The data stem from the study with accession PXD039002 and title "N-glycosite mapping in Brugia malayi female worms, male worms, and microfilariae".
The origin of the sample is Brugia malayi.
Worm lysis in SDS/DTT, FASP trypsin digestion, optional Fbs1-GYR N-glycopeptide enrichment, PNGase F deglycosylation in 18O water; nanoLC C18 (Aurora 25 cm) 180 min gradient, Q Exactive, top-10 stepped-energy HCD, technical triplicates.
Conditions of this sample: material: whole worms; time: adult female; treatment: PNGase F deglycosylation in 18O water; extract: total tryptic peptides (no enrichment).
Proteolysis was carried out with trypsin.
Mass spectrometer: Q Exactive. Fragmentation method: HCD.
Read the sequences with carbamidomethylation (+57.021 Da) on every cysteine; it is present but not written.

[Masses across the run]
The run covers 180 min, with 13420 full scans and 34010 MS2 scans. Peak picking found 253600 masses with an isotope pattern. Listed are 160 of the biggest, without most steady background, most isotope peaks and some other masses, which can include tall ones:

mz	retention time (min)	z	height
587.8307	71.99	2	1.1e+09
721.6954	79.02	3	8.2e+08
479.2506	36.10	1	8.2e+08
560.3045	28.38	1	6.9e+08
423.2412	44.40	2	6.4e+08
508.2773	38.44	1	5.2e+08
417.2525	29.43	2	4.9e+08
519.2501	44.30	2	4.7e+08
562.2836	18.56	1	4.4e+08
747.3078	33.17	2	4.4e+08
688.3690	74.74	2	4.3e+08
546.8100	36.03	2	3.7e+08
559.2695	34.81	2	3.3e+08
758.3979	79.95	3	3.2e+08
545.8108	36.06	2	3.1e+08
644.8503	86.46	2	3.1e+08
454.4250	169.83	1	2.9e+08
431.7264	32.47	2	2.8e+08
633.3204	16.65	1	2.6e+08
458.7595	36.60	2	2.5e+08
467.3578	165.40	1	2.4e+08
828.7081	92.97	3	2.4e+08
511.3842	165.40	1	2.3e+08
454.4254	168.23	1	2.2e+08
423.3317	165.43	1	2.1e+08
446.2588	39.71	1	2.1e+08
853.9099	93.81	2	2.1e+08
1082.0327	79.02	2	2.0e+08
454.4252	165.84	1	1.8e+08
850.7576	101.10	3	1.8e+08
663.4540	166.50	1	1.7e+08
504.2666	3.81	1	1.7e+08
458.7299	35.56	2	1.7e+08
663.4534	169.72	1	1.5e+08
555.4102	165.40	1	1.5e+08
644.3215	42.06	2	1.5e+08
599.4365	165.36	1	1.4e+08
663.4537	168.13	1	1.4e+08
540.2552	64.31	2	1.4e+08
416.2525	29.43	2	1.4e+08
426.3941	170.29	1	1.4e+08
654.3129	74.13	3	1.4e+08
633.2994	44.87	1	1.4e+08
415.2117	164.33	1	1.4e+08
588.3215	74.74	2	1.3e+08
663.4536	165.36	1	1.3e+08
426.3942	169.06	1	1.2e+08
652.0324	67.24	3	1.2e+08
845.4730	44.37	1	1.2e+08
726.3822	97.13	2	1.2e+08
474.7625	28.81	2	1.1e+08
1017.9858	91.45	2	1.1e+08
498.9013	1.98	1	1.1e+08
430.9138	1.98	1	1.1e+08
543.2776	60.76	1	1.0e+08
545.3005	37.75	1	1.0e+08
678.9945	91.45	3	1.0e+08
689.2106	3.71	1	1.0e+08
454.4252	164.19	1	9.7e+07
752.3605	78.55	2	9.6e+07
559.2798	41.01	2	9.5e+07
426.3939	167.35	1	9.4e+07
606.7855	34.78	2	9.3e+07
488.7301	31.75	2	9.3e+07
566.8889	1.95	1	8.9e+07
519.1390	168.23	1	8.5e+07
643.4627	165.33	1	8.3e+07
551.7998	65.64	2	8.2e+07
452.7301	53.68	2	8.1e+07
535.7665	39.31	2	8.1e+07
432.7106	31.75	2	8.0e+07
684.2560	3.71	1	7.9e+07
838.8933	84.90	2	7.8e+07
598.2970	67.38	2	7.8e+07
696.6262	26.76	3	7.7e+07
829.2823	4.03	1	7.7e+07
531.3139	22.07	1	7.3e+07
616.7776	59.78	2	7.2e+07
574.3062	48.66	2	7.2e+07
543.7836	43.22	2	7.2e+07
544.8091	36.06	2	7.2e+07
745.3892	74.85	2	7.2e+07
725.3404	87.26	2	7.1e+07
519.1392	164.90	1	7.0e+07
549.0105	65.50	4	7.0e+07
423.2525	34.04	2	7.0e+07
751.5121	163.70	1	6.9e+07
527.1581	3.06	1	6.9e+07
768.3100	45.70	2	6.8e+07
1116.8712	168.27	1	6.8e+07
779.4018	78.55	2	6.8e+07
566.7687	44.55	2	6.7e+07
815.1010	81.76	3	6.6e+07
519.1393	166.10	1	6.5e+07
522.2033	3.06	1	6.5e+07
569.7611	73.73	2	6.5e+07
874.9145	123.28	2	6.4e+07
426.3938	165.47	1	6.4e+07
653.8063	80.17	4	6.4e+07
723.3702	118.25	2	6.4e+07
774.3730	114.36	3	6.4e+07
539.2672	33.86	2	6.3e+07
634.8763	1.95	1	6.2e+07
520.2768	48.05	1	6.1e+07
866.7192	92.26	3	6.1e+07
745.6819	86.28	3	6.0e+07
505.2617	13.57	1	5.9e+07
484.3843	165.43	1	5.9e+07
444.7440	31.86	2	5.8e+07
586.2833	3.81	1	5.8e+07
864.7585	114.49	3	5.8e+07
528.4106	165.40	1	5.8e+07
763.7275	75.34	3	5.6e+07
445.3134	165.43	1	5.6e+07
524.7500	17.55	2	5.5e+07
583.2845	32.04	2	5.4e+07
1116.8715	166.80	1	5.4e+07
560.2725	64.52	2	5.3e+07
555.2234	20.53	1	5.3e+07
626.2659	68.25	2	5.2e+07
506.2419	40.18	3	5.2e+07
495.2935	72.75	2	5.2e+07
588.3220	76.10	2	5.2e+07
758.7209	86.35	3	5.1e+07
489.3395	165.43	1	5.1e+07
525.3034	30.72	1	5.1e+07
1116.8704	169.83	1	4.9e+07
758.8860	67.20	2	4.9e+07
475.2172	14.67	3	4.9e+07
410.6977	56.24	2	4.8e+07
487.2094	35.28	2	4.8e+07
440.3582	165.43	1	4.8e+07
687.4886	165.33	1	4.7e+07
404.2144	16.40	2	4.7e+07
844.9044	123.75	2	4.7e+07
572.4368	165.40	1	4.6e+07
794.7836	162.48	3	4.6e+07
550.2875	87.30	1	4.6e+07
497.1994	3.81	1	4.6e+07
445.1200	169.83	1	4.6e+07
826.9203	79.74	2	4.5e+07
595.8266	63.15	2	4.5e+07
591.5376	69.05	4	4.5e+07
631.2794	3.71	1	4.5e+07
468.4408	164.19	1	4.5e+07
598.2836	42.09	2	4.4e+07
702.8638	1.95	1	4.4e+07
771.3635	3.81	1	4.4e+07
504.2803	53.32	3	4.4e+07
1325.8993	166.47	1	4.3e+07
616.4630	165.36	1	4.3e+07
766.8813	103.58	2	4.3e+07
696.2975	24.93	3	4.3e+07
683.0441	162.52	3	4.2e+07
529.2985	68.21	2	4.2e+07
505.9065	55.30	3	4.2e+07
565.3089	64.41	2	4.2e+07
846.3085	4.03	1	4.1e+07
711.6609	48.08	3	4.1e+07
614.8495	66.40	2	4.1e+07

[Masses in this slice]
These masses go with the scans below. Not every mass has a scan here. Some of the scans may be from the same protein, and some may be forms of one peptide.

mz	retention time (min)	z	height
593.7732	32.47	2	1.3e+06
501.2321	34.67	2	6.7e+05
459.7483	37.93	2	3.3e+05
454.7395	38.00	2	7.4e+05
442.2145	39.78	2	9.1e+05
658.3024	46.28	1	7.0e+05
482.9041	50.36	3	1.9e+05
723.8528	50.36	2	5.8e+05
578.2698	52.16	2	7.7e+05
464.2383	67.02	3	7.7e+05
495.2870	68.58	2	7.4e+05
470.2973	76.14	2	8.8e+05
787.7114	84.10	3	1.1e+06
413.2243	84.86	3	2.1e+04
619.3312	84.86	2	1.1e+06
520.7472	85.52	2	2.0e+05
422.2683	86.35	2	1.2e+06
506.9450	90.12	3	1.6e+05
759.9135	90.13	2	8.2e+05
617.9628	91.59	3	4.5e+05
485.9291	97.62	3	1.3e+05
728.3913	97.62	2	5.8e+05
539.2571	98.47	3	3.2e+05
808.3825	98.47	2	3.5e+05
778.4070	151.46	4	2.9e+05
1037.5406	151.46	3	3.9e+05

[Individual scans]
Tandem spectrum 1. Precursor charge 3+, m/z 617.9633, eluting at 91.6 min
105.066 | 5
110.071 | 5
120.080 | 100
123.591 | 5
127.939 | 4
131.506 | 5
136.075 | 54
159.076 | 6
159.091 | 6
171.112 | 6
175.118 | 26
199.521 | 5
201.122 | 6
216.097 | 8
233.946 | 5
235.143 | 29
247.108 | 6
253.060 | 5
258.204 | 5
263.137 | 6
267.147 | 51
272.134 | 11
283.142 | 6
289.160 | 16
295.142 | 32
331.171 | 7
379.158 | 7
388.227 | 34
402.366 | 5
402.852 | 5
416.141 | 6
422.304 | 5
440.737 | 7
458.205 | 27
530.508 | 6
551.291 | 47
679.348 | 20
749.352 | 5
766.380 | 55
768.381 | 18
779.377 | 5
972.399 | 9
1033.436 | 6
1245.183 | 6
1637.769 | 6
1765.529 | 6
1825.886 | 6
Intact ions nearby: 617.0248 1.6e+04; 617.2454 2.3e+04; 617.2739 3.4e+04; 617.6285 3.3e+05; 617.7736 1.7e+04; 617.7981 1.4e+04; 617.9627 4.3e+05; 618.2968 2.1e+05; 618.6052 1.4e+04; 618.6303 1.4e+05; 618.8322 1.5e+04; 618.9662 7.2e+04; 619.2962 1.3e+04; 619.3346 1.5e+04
Annotated peaks:
120.080,Imm-F
766.380,y6
136.075,Imm-Y
267.147,a2
551.291,y4
388.227,y3
295.142,b2
235.143,internal-YV-CO
458.205,b3
175.118,y1
679.348,y5
289.160,y2
272.134,y2-NH3
972.399,b8
216.097,internal-SQ
379.158,internal-SQY
416.141,internal-ADND
201.122,internal-LS
263.137,internal-YV
171.112,internal-VA
749.352,y6-NH3
Top hit: FFYVADNDLSQYVNR with an M+1 precursor (confidence 99%)
Protein: Glycogen debranching enzyme (Bma-agl-1, A0A4E9FDA3)

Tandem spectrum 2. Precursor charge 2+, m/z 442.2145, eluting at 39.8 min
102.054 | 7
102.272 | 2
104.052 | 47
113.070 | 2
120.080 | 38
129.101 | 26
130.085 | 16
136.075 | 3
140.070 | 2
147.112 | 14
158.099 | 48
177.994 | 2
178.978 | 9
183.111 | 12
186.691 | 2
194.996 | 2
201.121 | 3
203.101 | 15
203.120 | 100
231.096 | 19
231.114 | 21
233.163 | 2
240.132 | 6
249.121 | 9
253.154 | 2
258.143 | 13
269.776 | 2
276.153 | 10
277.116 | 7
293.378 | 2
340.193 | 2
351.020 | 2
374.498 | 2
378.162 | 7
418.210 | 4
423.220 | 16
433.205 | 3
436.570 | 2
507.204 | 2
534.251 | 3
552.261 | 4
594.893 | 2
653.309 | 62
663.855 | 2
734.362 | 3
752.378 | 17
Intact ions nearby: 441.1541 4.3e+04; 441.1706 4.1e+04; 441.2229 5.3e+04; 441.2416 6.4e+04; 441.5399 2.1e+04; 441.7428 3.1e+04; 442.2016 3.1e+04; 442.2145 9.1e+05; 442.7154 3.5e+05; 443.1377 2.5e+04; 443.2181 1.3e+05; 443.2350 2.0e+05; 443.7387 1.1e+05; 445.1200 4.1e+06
Annotated peaks:
203.120,a2
653.309,y5
104.052,Imm-M
120.080,Imm-F
129.101,y1-H2O
231.114,b2
231.096,internal-TE
752.378,y6
423.220,y3
130.085,y1-NH3
203.101,internal-TE-CO
147.112,y1
258.143,y2-H2O
183.111,internal-VT-H2O
276.153,y2
249.121,internal-EF-CO
378.162,internal-TEF
277.116,internal-EF
102.054,Imm-E
552.261,y4
734.362,y6-H2O
534.251,y4-H2O
433.205,prec-H2O++
201.121,internal-VT
507.204,internal-TEFE
Top hit: MVTEFEK (confidence 99%)
Protein: Glycogen debranching enzyme (Bma-agl-1, A0A4E9FDA3)

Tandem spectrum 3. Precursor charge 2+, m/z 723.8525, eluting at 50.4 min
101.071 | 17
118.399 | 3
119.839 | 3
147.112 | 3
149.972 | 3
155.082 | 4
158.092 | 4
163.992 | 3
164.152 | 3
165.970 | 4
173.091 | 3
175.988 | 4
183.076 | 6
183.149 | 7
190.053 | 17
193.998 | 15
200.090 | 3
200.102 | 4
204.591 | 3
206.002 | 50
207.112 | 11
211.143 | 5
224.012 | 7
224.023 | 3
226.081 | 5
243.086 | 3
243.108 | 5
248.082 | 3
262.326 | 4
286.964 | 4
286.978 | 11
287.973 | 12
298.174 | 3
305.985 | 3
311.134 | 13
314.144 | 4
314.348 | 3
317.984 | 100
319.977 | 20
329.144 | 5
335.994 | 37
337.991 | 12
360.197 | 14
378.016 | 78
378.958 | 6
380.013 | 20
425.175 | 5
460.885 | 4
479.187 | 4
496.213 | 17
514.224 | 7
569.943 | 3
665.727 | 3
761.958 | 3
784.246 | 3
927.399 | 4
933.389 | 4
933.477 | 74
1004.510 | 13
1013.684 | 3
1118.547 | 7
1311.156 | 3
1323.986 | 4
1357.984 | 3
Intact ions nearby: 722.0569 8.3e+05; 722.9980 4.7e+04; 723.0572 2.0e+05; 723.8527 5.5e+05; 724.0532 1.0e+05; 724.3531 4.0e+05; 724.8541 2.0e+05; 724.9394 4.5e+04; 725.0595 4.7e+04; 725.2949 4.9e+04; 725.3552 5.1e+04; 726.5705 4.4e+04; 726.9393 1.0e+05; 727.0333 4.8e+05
Annotated peaks:
933.477,y8
496.213,b5-H2O
101.071,Imm-Q
360.197,y3
1004.510,y9
311.134,b3-H2O
1118.547,y10
514.224,b5
183.076,b2-H2O
329.144,b3
425.175,b4-H2O
158.092,y1-NH3
314.144,internal-AQN
173.091,a2
298.174,internal-PIS
Top hit: EAQNAPISFEQGR (confidence 85%)
Protein: Glycogen debranching enzyme (Bma-agl-1, A0A4E9FDA3)

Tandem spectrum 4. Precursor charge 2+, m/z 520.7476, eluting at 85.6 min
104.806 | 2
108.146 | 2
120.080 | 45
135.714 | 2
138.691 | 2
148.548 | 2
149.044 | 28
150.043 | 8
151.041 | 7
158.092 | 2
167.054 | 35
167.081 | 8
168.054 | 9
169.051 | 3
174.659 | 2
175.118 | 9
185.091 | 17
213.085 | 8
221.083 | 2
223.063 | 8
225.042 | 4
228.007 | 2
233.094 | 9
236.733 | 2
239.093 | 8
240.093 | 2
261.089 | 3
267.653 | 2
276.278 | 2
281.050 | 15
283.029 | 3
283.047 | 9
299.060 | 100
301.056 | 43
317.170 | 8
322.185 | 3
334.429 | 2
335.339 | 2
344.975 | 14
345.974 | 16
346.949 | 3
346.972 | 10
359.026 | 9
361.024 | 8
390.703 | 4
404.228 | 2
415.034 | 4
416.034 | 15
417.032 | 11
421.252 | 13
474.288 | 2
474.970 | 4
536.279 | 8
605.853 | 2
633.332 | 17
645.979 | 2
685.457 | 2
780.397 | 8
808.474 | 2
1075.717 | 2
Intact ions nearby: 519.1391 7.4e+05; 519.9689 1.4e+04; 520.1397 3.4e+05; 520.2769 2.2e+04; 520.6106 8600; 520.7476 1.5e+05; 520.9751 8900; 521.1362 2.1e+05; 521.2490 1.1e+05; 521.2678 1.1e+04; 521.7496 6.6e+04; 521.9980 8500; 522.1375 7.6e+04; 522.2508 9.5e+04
Annotated peaks:
120.080,Imm-F
633.332,y5
421.252,y3
233.094,a2
175.118,y1
780.397,y6
317.170,y5++
536.279,y4
390.703,y6++
261.089,b2
322.185,y2
158.092,y1-NH3
404.228,y3-NH3
Top hit: EMFPDVFR (confidence 99%)
Protein: Mitochondrial import receptor subunit TOM22 homolog (Bma-tomm-22, A0A0J9Y6D9)

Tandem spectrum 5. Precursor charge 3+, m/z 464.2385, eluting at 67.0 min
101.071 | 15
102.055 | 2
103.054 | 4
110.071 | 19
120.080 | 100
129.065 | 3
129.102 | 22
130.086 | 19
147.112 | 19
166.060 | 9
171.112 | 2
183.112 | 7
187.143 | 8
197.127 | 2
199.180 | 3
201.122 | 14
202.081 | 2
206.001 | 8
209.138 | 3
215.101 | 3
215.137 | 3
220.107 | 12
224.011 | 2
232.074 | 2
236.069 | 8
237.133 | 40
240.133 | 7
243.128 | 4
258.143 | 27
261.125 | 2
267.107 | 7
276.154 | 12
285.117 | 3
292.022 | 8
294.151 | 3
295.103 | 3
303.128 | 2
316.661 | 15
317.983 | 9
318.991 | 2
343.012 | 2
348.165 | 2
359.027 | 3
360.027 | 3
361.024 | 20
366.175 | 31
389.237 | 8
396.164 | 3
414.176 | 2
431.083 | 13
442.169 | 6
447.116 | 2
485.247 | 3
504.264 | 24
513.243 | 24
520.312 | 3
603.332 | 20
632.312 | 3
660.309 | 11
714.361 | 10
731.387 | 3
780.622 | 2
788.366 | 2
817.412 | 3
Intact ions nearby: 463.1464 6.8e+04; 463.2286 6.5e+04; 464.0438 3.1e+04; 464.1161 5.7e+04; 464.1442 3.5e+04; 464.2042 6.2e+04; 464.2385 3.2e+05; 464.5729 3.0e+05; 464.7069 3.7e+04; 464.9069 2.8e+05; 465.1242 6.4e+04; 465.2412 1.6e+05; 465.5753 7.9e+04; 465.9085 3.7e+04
Annotated peaks:
120.080,Imm-F
237.133,b2
366.175,b3
258.143,y2-H2O
513.243,b4
504.264,y4
129.102,y1-H2O
603.332,y5
110.071,Imm-H
147.112,y1
130.086,y1-NH3
101.071,Imm-Q
276.154,y2
660.309,b5
714.361,y6-NH3
389.237,y3
267.107,internal-HE
209.138,a2
485.247,a4
731.387,y6
215.101,internal-VD
632.312,a5
396.164,internal-HEF-H2O
414.176,internal-HEF
788.366,b6
102.055,Imm-E
348.165,b3-H2O
Top hit: VHEFFQVDIEK (confidence 99%)
Protein: Glycogen debranching enzyme (Bma-agl-1, A0A4E9FDA3)

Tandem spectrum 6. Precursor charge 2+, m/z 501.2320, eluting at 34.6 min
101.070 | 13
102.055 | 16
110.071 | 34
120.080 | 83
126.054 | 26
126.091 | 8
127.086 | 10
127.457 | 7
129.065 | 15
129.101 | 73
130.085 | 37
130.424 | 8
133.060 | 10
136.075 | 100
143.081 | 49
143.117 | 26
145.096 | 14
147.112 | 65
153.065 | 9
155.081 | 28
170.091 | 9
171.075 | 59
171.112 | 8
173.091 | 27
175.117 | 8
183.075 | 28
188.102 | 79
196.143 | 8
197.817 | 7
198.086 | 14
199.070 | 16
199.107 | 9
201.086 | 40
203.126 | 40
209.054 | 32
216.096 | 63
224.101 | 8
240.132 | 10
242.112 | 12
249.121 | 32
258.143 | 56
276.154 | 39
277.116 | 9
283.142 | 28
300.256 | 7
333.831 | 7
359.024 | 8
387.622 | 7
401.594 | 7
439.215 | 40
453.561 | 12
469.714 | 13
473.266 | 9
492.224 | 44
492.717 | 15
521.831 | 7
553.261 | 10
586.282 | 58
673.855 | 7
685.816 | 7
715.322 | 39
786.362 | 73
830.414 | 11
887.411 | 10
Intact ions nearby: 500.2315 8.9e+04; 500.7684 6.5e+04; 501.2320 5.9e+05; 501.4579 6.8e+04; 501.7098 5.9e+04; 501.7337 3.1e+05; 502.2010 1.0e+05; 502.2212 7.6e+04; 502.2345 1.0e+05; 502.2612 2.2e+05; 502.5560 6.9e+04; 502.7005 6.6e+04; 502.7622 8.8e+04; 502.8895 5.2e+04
Annotated peaks:
136.075,Imm-Y
120.080,Imm-F
188.102,a2
786.362,y6
129.101,y1-H2O
147.112,y1
216.096,b2
586.282,y4
258.143,y2-H2O
492.224,prec-H2O++
439.215,y3
201.086,internal-AE
715.322,y5
276.154,y2
130.085,y1-NH3
249.121,internal-EF-CO
155.081,internal-TA-H2O
183.075,internal-AE-H2O
173.091,internal-TA
199.070,b2-NH3
102.055,Imm-E
492.717,prec-NH3++
198.086,b2-H2O
145.096,internal-TA-CO
887.411,y7
277.116,internal-EF
Top hit: NTAEFYEK (confidence 99%)
Protein: Glycogen debranching enzyme (Bma-agl-1, A0A4E9FDA3)

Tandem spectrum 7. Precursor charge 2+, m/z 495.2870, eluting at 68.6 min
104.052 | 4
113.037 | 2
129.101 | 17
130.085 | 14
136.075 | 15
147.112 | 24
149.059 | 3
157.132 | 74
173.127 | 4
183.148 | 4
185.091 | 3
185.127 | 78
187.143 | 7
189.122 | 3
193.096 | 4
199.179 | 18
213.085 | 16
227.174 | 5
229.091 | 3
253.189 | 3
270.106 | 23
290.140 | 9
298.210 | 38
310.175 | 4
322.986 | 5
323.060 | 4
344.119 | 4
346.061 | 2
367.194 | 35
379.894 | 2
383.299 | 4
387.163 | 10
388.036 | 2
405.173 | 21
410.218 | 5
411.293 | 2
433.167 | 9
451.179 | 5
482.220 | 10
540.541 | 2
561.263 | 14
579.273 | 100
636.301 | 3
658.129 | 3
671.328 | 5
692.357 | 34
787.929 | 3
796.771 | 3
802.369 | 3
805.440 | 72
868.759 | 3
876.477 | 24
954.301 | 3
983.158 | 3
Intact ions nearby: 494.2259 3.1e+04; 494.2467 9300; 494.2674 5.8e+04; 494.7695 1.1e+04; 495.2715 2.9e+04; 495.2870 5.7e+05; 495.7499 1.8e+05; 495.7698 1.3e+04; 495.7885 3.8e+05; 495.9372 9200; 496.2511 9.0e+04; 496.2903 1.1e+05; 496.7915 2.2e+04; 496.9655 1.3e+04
Annotated peaks:
579.273,y5
185.127,b2
157.132,a2
805.440,y7
298.210,b3
367.194,y3
692.357,y6
876.477,y8
147.112,y1
270.106,internal-PDG
199.179,internal-LL-CO
129.101,y1-H2O
213.085,internal-PD
136.075,Imm-Y
130.085,y1-NH3
561.263,y5-H2O
482.220,y4
433.167,internal-PDGY
290.140,y5++
227.174,internal-LL
310.175,y2
383.299,a4
185.091,internal-PD-CO
411.293,b4
Top hit: LALLPDGYK (confidence 99%)
Protein: Glycogen debranching enzyme (Bma-agl-1, A0A4E9FDA3)

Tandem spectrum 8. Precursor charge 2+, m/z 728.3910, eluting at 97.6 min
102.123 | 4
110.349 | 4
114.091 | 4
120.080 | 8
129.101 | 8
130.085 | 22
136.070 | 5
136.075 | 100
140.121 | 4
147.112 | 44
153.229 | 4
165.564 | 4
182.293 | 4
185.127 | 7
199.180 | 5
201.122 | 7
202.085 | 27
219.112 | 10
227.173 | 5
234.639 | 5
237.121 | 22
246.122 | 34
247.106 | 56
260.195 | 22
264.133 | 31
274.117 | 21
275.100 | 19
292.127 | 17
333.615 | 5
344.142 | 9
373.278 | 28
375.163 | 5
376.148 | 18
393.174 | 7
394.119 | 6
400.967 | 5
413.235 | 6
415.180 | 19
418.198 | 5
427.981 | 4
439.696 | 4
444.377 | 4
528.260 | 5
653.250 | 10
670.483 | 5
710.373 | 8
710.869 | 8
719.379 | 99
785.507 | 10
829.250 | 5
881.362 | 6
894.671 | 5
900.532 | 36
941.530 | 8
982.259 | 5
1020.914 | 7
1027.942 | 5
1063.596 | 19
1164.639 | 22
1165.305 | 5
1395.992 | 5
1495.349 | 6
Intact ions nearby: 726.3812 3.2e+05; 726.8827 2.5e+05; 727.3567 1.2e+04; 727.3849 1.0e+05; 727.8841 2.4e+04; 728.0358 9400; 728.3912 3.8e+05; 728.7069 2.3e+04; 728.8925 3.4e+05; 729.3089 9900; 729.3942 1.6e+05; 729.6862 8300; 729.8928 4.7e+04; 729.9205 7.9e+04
Annotated peaks:
136.075,Imm-Y
719.379,prec-H2O++
147.112,y1
900.532,y8
264.133,a2
373.278,y3
1164.639,y10
260.195,y2
130.085,y1-NH3
274.117,b2-H2O
275.100,b2-NH3
415.180,internal-DDLA
1063.596,y9
376.148,b3-NH3
292.127,b2
785.507,y7
653.250,b5-H2O
344.142,internal-DDL
129.101,y1-H2O
185.127,internal-LA
393.174,b3
881.362,b7-H2O
413.235,internal-DLAI
394.119,internal-YDD
375.163,b3-H2O
670.483,y6
227.173,internal-IL
199.180,internal-IL-CO
Top hit: QYTYDDLAILIK (confidence 99%)
Protein: Glycogen debranching enzyme (Bma-agl-1, A0A4E9FDA3)

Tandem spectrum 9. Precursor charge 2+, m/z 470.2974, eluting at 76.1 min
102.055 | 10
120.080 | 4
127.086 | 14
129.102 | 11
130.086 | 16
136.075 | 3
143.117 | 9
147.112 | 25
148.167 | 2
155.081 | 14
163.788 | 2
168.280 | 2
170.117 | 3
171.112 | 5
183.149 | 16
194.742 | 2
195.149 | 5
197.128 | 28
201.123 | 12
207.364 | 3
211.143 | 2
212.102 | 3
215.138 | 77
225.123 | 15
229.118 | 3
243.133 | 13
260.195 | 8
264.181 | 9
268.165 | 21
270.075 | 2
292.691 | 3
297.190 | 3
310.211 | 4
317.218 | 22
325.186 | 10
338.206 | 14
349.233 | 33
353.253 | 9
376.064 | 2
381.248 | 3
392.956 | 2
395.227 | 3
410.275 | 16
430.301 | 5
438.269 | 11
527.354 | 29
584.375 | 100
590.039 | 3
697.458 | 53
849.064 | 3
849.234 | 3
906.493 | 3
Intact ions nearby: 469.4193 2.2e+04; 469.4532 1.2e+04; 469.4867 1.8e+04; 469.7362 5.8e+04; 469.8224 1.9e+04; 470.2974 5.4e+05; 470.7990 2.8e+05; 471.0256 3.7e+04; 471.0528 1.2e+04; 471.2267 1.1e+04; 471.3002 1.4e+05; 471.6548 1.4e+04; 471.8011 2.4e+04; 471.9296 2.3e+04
Annotated peaks:
584.375,y6
215.138,a2
697.458,y7
349.233,y7++
527.354,y5
147.112,y1
317.218,y3
268.165,internal-LGP
130.086,y1-NH3
183.149,internal-PL-CO
225.123,b2-H2O
155.081,internal-GP
338.206,b3-H2O
127.086,internal-GP-CO
243.133,b2
129.102,y1-H2O
102.055,a1
325.186,internal-GPLG
264.181,y5++
143.117,internal-LG-CO
260.195,y2
430.301,y4
171.112,internal-LG
292.691,y6++
381.248,internal-LLGP
395.227,b4-H2O
211.143,internal-PL
Top hit: ELLGPLGIK (confidence 99%)
Protein: Glycogen debranching enzyme (Bma-agl-1, A0A4E9FDA3)

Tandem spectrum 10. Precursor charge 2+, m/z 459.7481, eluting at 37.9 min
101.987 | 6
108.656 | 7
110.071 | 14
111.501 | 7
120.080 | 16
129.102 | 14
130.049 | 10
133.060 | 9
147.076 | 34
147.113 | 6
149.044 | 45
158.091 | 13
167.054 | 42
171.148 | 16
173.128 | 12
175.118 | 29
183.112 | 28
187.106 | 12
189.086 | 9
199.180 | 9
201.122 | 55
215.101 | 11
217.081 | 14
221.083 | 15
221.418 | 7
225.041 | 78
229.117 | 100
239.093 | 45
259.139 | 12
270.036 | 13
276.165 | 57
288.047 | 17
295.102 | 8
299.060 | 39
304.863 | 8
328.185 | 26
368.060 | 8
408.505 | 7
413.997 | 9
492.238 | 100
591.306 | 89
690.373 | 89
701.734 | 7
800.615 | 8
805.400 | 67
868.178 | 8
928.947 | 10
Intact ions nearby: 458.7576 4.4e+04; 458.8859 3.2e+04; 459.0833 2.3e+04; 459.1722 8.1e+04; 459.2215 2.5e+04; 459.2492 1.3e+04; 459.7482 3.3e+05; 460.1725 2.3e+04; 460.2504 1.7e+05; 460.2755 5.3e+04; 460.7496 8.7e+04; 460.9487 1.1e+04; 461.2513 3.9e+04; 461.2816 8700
Annotated peaks:
229.117,b2
492.238,y4
690.373,y6
591.306,y5
805.400,y7
276.165,y2
201.122,a2
175.118,y1
328.185,b3
217.081,internal-SE
158.091,y1-NH3
259.139,y2-NH3
187.106,internal-VS
215.101,internal-DV
189.086,internal-SE-CO
Top hit: IDVVSETR (confidence 99%)
Protein: Glycogen debranching enzyme (Bma-agl-1, A0A4E9FDA3)

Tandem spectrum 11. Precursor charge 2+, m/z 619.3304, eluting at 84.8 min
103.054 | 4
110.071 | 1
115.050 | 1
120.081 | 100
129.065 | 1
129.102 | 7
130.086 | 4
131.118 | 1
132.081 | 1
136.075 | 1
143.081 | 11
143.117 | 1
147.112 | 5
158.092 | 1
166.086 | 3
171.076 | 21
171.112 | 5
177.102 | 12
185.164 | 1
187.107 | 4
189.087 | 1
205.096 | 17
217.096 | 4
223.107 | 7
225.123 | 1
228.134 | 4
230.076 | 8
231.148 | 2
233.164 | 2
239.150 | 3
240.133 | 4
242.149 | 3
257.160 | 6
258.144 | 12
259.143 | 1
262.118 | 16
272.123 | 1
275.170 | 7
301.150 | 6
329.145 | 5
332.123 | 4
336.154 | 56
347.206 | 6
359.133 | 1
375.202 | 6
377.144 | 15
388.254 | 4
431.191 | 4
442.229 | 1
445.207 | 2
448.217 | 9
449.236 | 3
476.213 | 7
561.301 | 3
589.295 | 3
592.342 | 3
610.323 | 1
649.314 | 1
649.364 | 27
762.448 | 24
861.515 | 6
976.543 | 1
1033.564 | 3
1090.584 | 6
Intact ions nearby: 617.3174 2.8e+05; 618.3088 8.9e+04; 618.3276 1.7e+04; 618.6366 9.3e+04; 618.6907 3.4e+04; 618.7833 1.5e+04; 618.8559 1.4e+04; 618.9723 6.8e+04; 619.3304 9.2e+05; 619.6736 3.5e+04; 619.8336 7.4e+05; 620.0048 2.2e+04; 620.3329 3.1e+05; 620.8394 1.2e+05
Annotated peaks:
120.081,Imm-F
649.364,y6
762.448,y7
205.096,b2
262.118,b3
377.144,b4
258.144,y2-NH3
177.102,a2
448.217,a5
230.076,internal-GGD
129.102,y1-H2O
275.170,y2
476.213,b5
257.160,y2-H2O
1090.584,y11
861.515,y8
375.202,internal-LGGF
329.145,internal-GGDV
147.112,y1
171.112,internal-LG
388.254,y3
228.134,internal-LGG
130.086,y1-NH3
589.295,b6
561.301,a6
242.149,internal-IQ
592.342,y5
1033.564,y10
115.050,internal-GG
272.123,internal-GDV
143.117,internal-LG-CO
976.543,y9
610.323,prec-H2O++
359.133,b4-H2O
Top hit: FGGDVLGGFIQK (confidence 99%)
Protein: Glycogen debranching enzyme (Bma-agl-1, A0A4E9FDA3)

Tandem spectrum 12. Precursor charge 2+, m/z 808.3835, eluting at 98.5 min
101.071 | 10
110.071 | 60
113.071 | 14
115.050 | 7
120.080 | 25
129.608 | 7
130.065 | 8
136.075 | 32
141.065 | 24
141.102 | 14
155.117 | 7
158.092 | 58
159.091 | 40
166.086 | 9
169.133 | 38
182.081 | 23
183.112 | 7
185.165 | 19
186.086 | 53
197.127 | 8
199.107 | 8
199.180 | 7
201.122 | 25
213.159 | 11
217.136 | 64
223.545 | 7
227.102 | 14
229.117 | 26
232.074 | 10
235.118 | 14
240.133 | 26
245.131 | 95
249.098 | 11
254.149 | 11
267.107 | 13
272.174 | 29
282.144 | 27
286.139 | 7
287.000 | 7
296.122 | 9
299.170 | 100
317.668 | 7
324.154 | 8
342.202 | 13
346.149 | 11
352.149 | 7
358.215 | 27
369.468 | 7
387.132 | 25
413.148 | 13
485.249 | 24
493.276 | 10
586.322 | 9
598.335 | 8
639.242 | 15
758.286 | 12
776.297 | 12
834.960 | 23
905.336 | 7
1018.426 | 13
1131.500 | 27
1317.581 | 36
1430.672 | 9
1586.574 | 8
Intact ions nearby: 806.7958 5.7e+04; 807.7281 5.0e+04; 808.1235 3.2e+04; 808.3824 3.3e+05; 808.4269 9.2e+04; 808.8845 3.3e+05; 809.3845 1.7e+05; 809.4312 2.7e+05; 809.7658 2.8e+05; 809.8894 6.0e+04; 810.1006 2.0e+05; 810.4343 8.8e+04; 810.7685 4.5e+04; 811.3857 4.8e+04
Annotated peaks:
299.170,b3
110.071,Imm-H
158.092,a2
186.086,b2
159.091,Imm-W
1317.581,y10
136.075,Imm-Y
1131.500,y9
282.144,b3-NH3
387.132,internal-PEC
485.249,b4
182.081,y1
639.242,y5
227.102,internal-PE
235.118,internal-HP
1018.426,y8
413.148,y3
267.107,internal-EH
776.297,y6
758.286,y6-H2O
249.098,internal-EH-H2O
232.074,internal-CA
493.276,internal-LLEH
1430.672,y11
199.107,internal-PE-CO
598.335,b5
905.336,y7
Top hit: NALWLLEHPECAY (confidence 99%)
Protein: Glycogen debranching enzyme (Bma-agl-1, A0A4E9FDA3)

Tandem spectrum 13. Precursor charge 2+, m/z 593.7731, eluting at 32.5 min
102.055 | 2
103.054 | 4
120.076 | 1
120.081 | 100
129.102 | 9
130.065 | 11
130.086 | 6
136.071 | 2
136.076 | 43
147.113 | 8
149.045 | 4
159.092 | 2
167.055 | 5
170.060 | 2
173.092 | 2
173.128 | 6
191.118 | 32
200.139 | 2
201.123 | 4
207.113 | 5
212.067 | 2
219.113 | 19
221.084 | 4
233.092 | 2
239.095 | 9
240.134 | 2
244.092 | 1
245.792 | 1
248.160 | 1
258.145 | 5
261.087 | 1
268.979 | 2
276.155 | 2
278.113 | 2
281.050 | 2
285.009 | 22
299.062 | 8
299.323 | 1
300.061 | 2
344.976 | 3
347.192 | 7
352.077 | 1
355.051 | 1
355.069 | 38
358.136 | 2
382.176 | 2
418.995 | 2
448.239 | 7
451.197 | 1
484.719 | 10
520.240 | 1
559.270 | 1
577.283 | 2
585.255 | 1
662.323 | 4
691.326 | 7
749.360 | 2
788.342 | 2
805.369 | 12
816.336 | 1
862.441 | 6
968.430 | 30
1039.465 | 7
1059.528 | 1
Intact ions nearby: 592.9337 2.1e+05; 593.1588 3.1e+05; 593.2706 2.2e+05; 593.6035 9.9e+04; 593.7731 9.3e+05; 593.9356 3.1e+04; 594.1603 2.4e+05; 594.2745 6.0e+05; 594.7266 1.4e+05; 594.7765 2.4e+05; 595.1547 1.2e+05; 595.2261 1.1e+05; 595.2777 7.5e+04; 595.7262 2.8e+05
Annotated peaks:
120.081,Imm-F
136.076,Imm-Y
191.118,a2
968.430,y8
219.113,b2
805.369,y7
484.719,y8++
129.102,y1-H2O
147.113,y1
691.326,y6
347.192,y3
1039.465,y9
448.239,y4
130.086,y1-NH3
258.145,y2-H2O
102.055,Imm-E
278.113,internal-YN
577.283,y5
173.092,internal-TA
358.136,internal-NNE
276.155,y2
788.342,y7-NH3
382.176,b3
585.255,prec-NH3++
520.240,y9++
244.092,internal-NE
559.270,y5-H2O
Top hit: FAYNNETAEK (confidence 99%)
Protein: Glycogen debranching enzyme (Bma-agl-1, A0A4E9FDA3)

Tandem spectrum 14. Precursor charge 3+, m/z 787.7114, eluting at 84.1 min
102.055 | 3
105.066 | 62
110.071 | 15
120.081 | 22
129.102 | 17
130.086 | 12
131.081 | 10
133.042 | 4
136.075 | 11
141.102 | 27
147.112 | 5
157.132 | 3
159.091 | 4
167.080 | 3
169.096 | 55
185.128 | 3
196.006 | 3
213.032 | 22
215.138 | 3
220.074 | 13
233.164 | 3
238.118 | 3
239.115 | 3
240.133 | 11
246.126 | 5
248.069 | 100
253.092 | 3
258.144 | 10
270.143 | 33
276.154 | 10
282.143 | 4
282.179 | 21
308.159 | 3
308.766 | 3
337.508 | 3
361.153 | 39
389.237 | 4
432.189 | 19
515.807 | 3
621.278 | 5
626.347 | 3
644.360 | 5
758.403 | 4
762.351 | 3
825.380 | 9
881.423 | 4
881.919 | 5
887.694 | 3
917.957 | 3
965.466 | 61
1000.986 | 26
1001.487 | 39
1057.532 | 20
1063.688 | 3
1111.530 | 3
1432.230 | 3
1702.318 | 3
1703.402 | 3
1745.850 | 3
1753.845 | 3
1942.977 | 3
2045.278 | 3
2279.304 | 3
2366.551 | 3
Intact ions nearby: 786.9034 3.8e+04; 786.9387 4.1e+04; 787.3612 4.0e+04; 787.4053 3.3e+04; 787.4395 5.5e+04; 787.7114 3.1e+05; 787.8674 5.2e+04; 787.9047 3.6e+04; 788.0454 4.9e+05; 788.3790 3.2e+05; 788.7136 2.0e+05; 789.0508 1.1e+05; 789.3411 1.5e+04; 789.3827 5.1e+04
Annotated peaks:
248.069,b2
965.466,y17++
169.096,internal-AP
361.153,b3
1001.487,y18++ M+1
141.102,internal-AP-CO
1000.986,y18++
120.081,Imm-F
282.179,internal-IAP
1057.532,y19++
432.189,b4
129.102,y1-H2O
110.071,Imm-H
220.074,a2
130.086,y1-NH3
240.133,internal-APA
258.144,y2-H2O
276.154,y2
147.112,y1
881.919,y15++ M+1
644.360,y6
133.042,Imm-C(cam)
389.237,y3
881.423,y15++
758.403,y7
102.055,Imm-E
1111.530,y10
626.347,y6-H2O
185.128,internal-IA
253.092,internal-HD
239.115,internal-TH
157.132,internal-IA-CO
Top hit: SCIAPALFFDQTHDNPSAIEK (confidence 99%)
Protein: Glycogen debranching enzyme (Bma-agl-1, A0A4E9FDA3)

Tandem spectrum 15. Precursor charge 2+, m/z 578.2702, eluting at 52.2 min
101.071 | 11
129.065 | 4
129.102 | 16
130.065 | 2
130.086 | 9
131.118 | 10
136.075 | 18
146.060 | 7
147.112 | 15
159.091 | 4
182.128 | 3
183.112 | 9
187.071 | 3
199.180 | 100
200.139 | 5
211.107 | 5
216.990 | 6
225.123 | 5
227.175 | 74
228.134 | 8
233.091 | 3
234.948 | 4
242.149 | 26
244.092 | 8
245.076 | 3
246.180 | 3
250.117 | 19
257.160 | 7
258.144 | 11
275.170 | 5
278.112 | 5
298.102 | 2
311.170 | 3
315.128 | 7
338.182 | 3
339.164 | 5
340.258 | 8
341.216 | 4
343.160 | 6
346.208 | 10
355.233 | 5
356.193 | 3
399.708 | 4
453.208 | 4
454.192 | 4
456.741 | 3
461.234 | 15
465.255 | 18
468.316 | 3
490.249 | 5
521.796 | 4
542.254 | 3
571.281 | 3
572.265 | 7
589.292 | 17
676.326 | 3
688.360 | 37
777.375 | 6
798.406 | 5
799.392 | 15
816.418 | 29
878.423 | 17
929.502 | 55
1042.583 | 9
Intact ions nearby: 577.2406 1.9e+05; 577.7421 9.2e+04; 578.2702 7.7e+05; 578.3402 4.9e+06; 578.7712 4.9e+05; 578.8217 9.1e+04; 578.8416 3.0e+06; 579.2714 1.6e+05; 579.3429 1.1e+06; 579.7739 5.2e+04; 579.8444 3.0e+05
Annotated peaks:
250.117,a2
136.075,Imm-Y
878.423,y7
129.102,y1-H2O
147.112,y1
130.086,y1-NH3
777.375,y6
278.112,b2
490.249,y4
159.091,Imm-W
676.326,y5
246.180,y2
Top hit: NYTTWDEVK (confidence 90%)
Protein: Glycogen debranching enzyme (Bma-agl-1, A0A4E9FDA3)
Probably mixed in: ILLQVQDAQK/2 at m/z 578.34, with b2 227.175, y2 275.170, b3 340.258, y3 346.208, y4 461.234, b4 468.316, y5 589.292, y6 688.360, y7 816.418, y8 929.502, y9 1042.583

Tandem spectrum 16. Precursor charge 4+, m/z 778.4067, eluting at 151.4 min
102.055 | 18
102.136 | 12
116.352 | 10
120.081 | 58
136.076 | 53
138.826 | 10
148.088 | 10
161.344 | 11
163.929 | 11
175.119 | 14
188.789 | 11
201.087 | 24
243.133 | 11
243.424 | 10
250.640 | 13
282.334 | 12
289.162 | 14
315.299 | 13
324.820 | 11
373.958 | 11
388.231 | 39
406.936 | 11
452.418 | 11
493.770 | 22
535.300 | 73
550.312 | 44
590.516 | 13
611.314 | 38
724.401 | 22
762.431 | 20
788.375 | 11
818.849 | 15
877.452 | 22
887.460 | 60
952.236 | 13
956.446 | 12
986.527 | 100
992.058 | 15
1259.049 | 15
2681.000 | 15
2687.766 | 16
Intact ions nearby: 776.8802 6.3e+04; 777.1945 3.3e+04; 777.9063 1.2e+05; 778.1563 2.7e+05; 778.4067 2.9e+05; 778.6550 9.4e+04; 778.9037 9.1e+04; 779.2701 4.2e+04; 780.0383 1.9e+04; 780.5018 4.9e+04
Annotated peaks:
986.527,b8
535.300,y4
887.460,b7
120.081,Imm-F
136.076,Imm-Y
550.312,b9++
388.231,y3
611.314,b5
201.087,internal-AE
724.401,b6
493.770,b8++
877.452,y7
762.431,y6
102.055,a1
175.119,y1
289.162,y2
243.133,b2
Top hit: EIRPDIYVIAELFTQSENLDNIFVNR with an M+2 precursor (confidence 90%)
Protein: Glycogen debranching enzyme (Bma-agl-1, A0A4E9FDA3)

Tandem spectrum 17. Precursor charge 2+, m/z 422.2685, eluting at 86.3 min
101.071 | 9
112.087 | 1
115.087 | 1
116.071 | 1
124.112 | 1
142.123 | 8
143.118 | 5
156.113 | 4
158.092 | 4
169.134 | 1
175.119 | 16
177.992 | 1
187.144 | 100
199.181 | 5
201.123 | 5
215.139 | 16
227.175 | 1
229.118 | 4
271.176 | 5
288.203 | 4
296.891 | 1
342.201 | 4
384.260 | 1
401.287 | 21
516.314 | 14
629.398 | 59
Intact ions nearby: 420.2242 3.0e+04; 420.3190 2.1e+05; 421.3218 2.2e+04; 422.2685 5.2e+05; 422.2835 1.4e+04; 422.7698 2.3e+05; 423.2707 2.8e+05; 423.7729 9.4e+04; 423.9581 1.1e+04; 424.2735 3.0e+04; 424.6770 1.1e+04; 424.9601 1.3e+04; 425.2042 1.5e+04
Annotated peaks:
187.144,a2
629.398,y5
401.287,y3
215.139,b2
175.119,y1
516.314,y4
271.176,y2-NH3
199.181,internal-IL-CO
201.123,internal-LD-CO
229.118,internal-LD
158.092,y1-NH3
288.203,y2
342.201,internal-ILD
112.087,Imm-R-NH3
227.175,internal-IL
384.260,y3-NH3
Top hit: TILDILR (confidence 98%)
Protein: Glycogen debranching enzyme (Bma-agl-1, A0A4E9FDA3)

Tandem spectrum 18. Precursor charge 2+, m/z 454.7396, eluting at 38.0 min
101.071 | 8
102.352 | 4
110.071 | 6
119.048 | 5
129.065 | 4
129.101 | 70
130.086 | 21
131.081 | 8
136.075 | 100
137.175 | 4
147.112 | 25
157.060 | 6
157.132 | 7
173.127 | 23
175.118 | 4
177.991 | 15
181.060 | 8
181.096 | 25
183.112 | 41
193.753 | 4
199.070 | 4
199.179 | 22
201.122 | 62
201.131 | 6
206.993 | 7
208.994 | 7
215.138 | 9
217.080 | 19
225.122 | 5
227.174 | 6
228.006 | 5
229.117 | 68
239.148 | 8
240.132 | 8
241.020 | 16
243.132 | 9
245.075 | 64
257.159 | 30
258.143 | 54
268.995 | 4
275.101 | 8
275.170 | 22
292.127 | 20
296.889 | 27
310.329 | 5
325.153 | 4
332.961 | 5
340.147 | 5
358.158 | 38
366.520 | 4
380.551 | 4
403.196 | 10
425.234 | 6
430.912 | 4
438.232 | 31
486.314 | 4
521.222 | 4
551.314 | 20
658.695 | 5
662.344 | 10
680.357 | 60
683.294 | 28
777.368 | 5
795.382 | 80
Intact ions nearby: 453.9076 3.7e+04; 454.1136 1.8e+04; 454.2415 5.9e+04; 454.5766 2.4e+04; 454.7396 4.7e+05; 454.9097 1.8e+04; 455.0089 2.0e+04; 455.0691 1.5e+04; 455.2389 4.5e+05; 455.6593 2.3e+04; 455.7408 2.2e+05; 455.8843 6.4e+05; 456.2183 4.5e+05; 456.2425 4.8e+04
Annotated peaks:
136.075,Imm-Y
795.382,y6
129.101,y1-H2O
229.117,b2
245.075,internal-DE
201.122,a2
680.357,y5
258.143,y2-NH3
358.158,b3
438.232,y3
257.159,y2-H2O
147.112,y1
275.170,y2
130.086,y1-NH3
551.314,y4
292.127,internal-YQ
217.080,internal-DE-CO
662.344,y5-H2O
243.132,internal-EL
215.138,internal-EL-CO
101.071,Imm-Q
225.122,internal-EL-H2O
777.368,y6-H2O
340.147,b3-H2O
521.222,internal-DELY
Top hit: LDELYQK (confidence 99%)
Protein: Glycogen debranching enzyme (Bma-agl-1, A0A4E9FDA3)

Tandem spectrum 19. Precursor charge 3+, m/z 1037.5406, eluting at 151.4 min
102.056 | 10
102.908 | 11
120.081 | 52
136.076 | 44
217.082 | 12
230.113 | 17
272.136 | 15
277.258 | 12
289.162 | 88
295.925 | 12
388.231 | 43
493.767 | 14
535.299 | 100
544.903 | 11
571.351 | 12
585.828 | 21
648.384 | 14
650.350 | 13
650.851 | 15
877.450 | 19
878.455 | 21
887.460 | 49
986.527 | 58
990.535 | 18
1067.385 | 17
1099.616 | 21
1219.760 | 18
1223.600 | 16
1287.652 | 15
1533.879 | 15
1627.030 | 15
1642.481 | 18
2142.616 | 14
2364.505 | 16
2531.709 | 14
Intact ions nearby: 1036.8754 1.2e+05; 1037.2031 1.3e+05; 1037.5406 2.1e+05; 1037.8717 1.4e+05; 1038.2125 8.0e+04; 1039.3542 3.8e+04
Annotated peaks:
535.299,y4
289.162,y2
986.527,b8
120.081,Imm-F
887.460,b7
136.076,Imm-Y
388.231,y3
878.455,y7 M+1
1099.616,b9
585.828,b10++
877.450,y7
990.535,y8
230.113,internal-TQ
272.136,y2-NH3
650.851,b11++ M+1
1287.652,b22++
648.384,y5
493.767,b8++
650.350,b11++
217.082,internal-SE
102.056,a1
Top hit: EIRPDIYVIAELFTQSENLDNIFVNR with an M+2 precursor (confidence 90%)
Protein: Glycogen debranching enzyme (Bma-agl-1, A0A4E9FDA3)

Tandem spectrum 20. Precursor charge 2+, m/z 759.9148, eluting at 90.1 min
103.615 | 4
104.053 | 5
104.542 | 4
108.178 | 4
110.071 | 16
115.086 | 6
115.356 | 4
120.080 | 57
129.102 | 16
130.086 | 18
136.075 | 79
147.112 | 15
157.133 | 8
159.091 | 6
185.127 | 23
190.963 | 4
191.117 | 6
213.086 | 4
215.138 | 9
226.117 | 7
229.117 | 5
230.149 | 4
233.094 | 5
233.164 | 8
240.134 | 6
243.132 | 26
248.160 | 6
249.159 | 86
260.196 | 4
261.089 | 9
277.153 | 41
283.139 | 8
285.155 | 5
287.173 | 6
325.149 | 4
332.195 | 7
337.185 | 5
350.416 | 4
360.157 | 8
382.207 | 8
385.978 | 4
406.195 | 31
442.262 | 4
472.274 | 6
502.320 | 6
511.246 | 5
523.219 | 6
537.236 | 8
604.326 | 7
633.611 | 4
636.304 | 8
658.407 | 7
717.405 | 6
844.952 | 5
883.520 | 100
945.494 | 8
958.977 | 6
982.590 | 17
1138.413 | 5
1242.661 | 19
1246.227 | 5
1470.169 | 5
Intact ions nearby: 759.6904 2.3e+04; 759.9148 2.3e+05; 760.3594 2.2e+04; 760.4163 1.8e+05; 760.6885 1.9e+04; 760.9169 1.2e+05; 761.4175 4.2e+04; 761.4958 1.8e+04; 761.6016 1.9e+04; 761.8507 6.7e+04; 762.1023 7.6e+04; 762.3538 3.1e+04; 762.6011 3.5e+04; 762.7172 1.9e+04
Annotated peaks:
883.520,y8
249.159,a2
136.075,Imm-Y
277.153,b2
406.195,b3
243.132,internal-IE
1242.661,y11
130.086,y1-NH3
982.590,y9
129.102,y1-H2O
147.112,y1
215.138,internal-IE-CO
261.089,internal-EM
636.304,b5
360.157,internal-EMV
382.207,internal-VPQG
283.139,internal-PQG
537.236,b4
226.117,internal-PQ
658.407,y6
502.320,y4
285.155,internal-QGV
233.094,internal-EM-CO
511.246,internal-PQGVE
104.053,Imm-M
229.117,internal-VE
442.262,y8++
260.196,y2
Top hit: YIEMVPQGVEILK (confidence 99%)
Protein: Glycogen debranching enzyme (Bma-agl-1, A0A4E9FDA3)

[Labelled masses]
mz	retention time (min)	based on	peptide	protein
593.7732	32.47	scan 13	FAYNNETAEK	Bma-agl-1
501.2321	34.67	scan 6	NTAEFYEK	Bma-agl-1
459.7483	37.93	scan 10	IDVVSETR	Bma-agl-1
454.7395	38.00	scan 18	LDELYQK	Bma-agl-1
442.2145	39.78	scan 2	MVTEFEK	Bma-agl-1
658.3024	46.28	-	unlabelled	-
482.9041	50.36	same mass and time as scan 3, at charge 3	EAQNAPISFEQGR	Bma-agl-1
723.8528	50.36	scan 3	EAQNAPISFEQGR	Bma-agl-1
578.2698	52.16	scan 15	NYTTWDEVK	Bma-agl-1
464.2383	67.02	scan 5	VHEFFQVDIEK	Bma-agl-1
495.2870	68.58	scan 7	LALLPDGYK	Bma-agl-1
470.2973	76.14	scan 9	ELLGPLGIK	Bma-agl-1
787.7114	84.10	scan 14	SCIAPALFFDQTHDNPSAIEK	Bma-agl-1
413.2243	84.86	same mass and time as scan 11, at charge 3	FGGDVLGGFIQK	Bma-agl-1
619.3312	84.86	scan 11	FGGDVLGGFIQK	Bma-agl-1
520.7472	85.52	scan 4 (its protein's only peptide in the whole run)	EMFPDVFR	Bma-tomm-22 (rests on one peptide)
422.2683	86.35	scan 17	TILDILR	Bma-agl-1
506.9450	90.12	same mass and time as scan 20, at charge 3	YIEMVPQGVEILK	Bma-agl-1
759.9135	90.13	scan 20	YIEMVPQGVEILK	Bma-agl-1
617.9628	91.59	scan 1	FFYVADNDLSQYVNR with an M+1 precursor	Bma-agl-1
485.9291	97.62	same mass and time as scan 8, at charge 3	QYTYDDLAILIK	Bma-agl-1
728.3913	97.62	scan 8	QYTYDDLAILIK	Bma-agl-1
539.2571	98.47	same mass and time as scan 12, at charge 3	NALWLLEHPECAY	Bma-agl-1
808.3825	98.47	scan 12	NALWLLEHPECAY	Bma-agl-1
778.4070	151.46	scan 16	EIRPDIYVIAELFTQSENLDNIFVNR with an M+2 precursor	Bma-agl-1
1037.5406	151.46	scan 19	EIRPDIYVIAELFTQSENLDNIFVNR with an M+2 precursor	Bma-agl-1

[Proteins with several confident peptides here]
- Scans 1, 2, 3, 5, 6, 7, 8, 9, 10, 11, 12, 13, 14, 15, 16, 17, 18, 19 and 20: 18 peptides of Glycogen debranching enzyme (Bma-agl-1, A0A4E9FDA3). These scans cover residues 192-203, 225-237, 284-290, 299-316, 448-457, 548-573, 582-594, 599-610, 617-637, 671-687, 1030-1038, 1127-1139, 1259-1265, 1296-1310, 1359-1367 and 1426-1433 of its 1495 residues.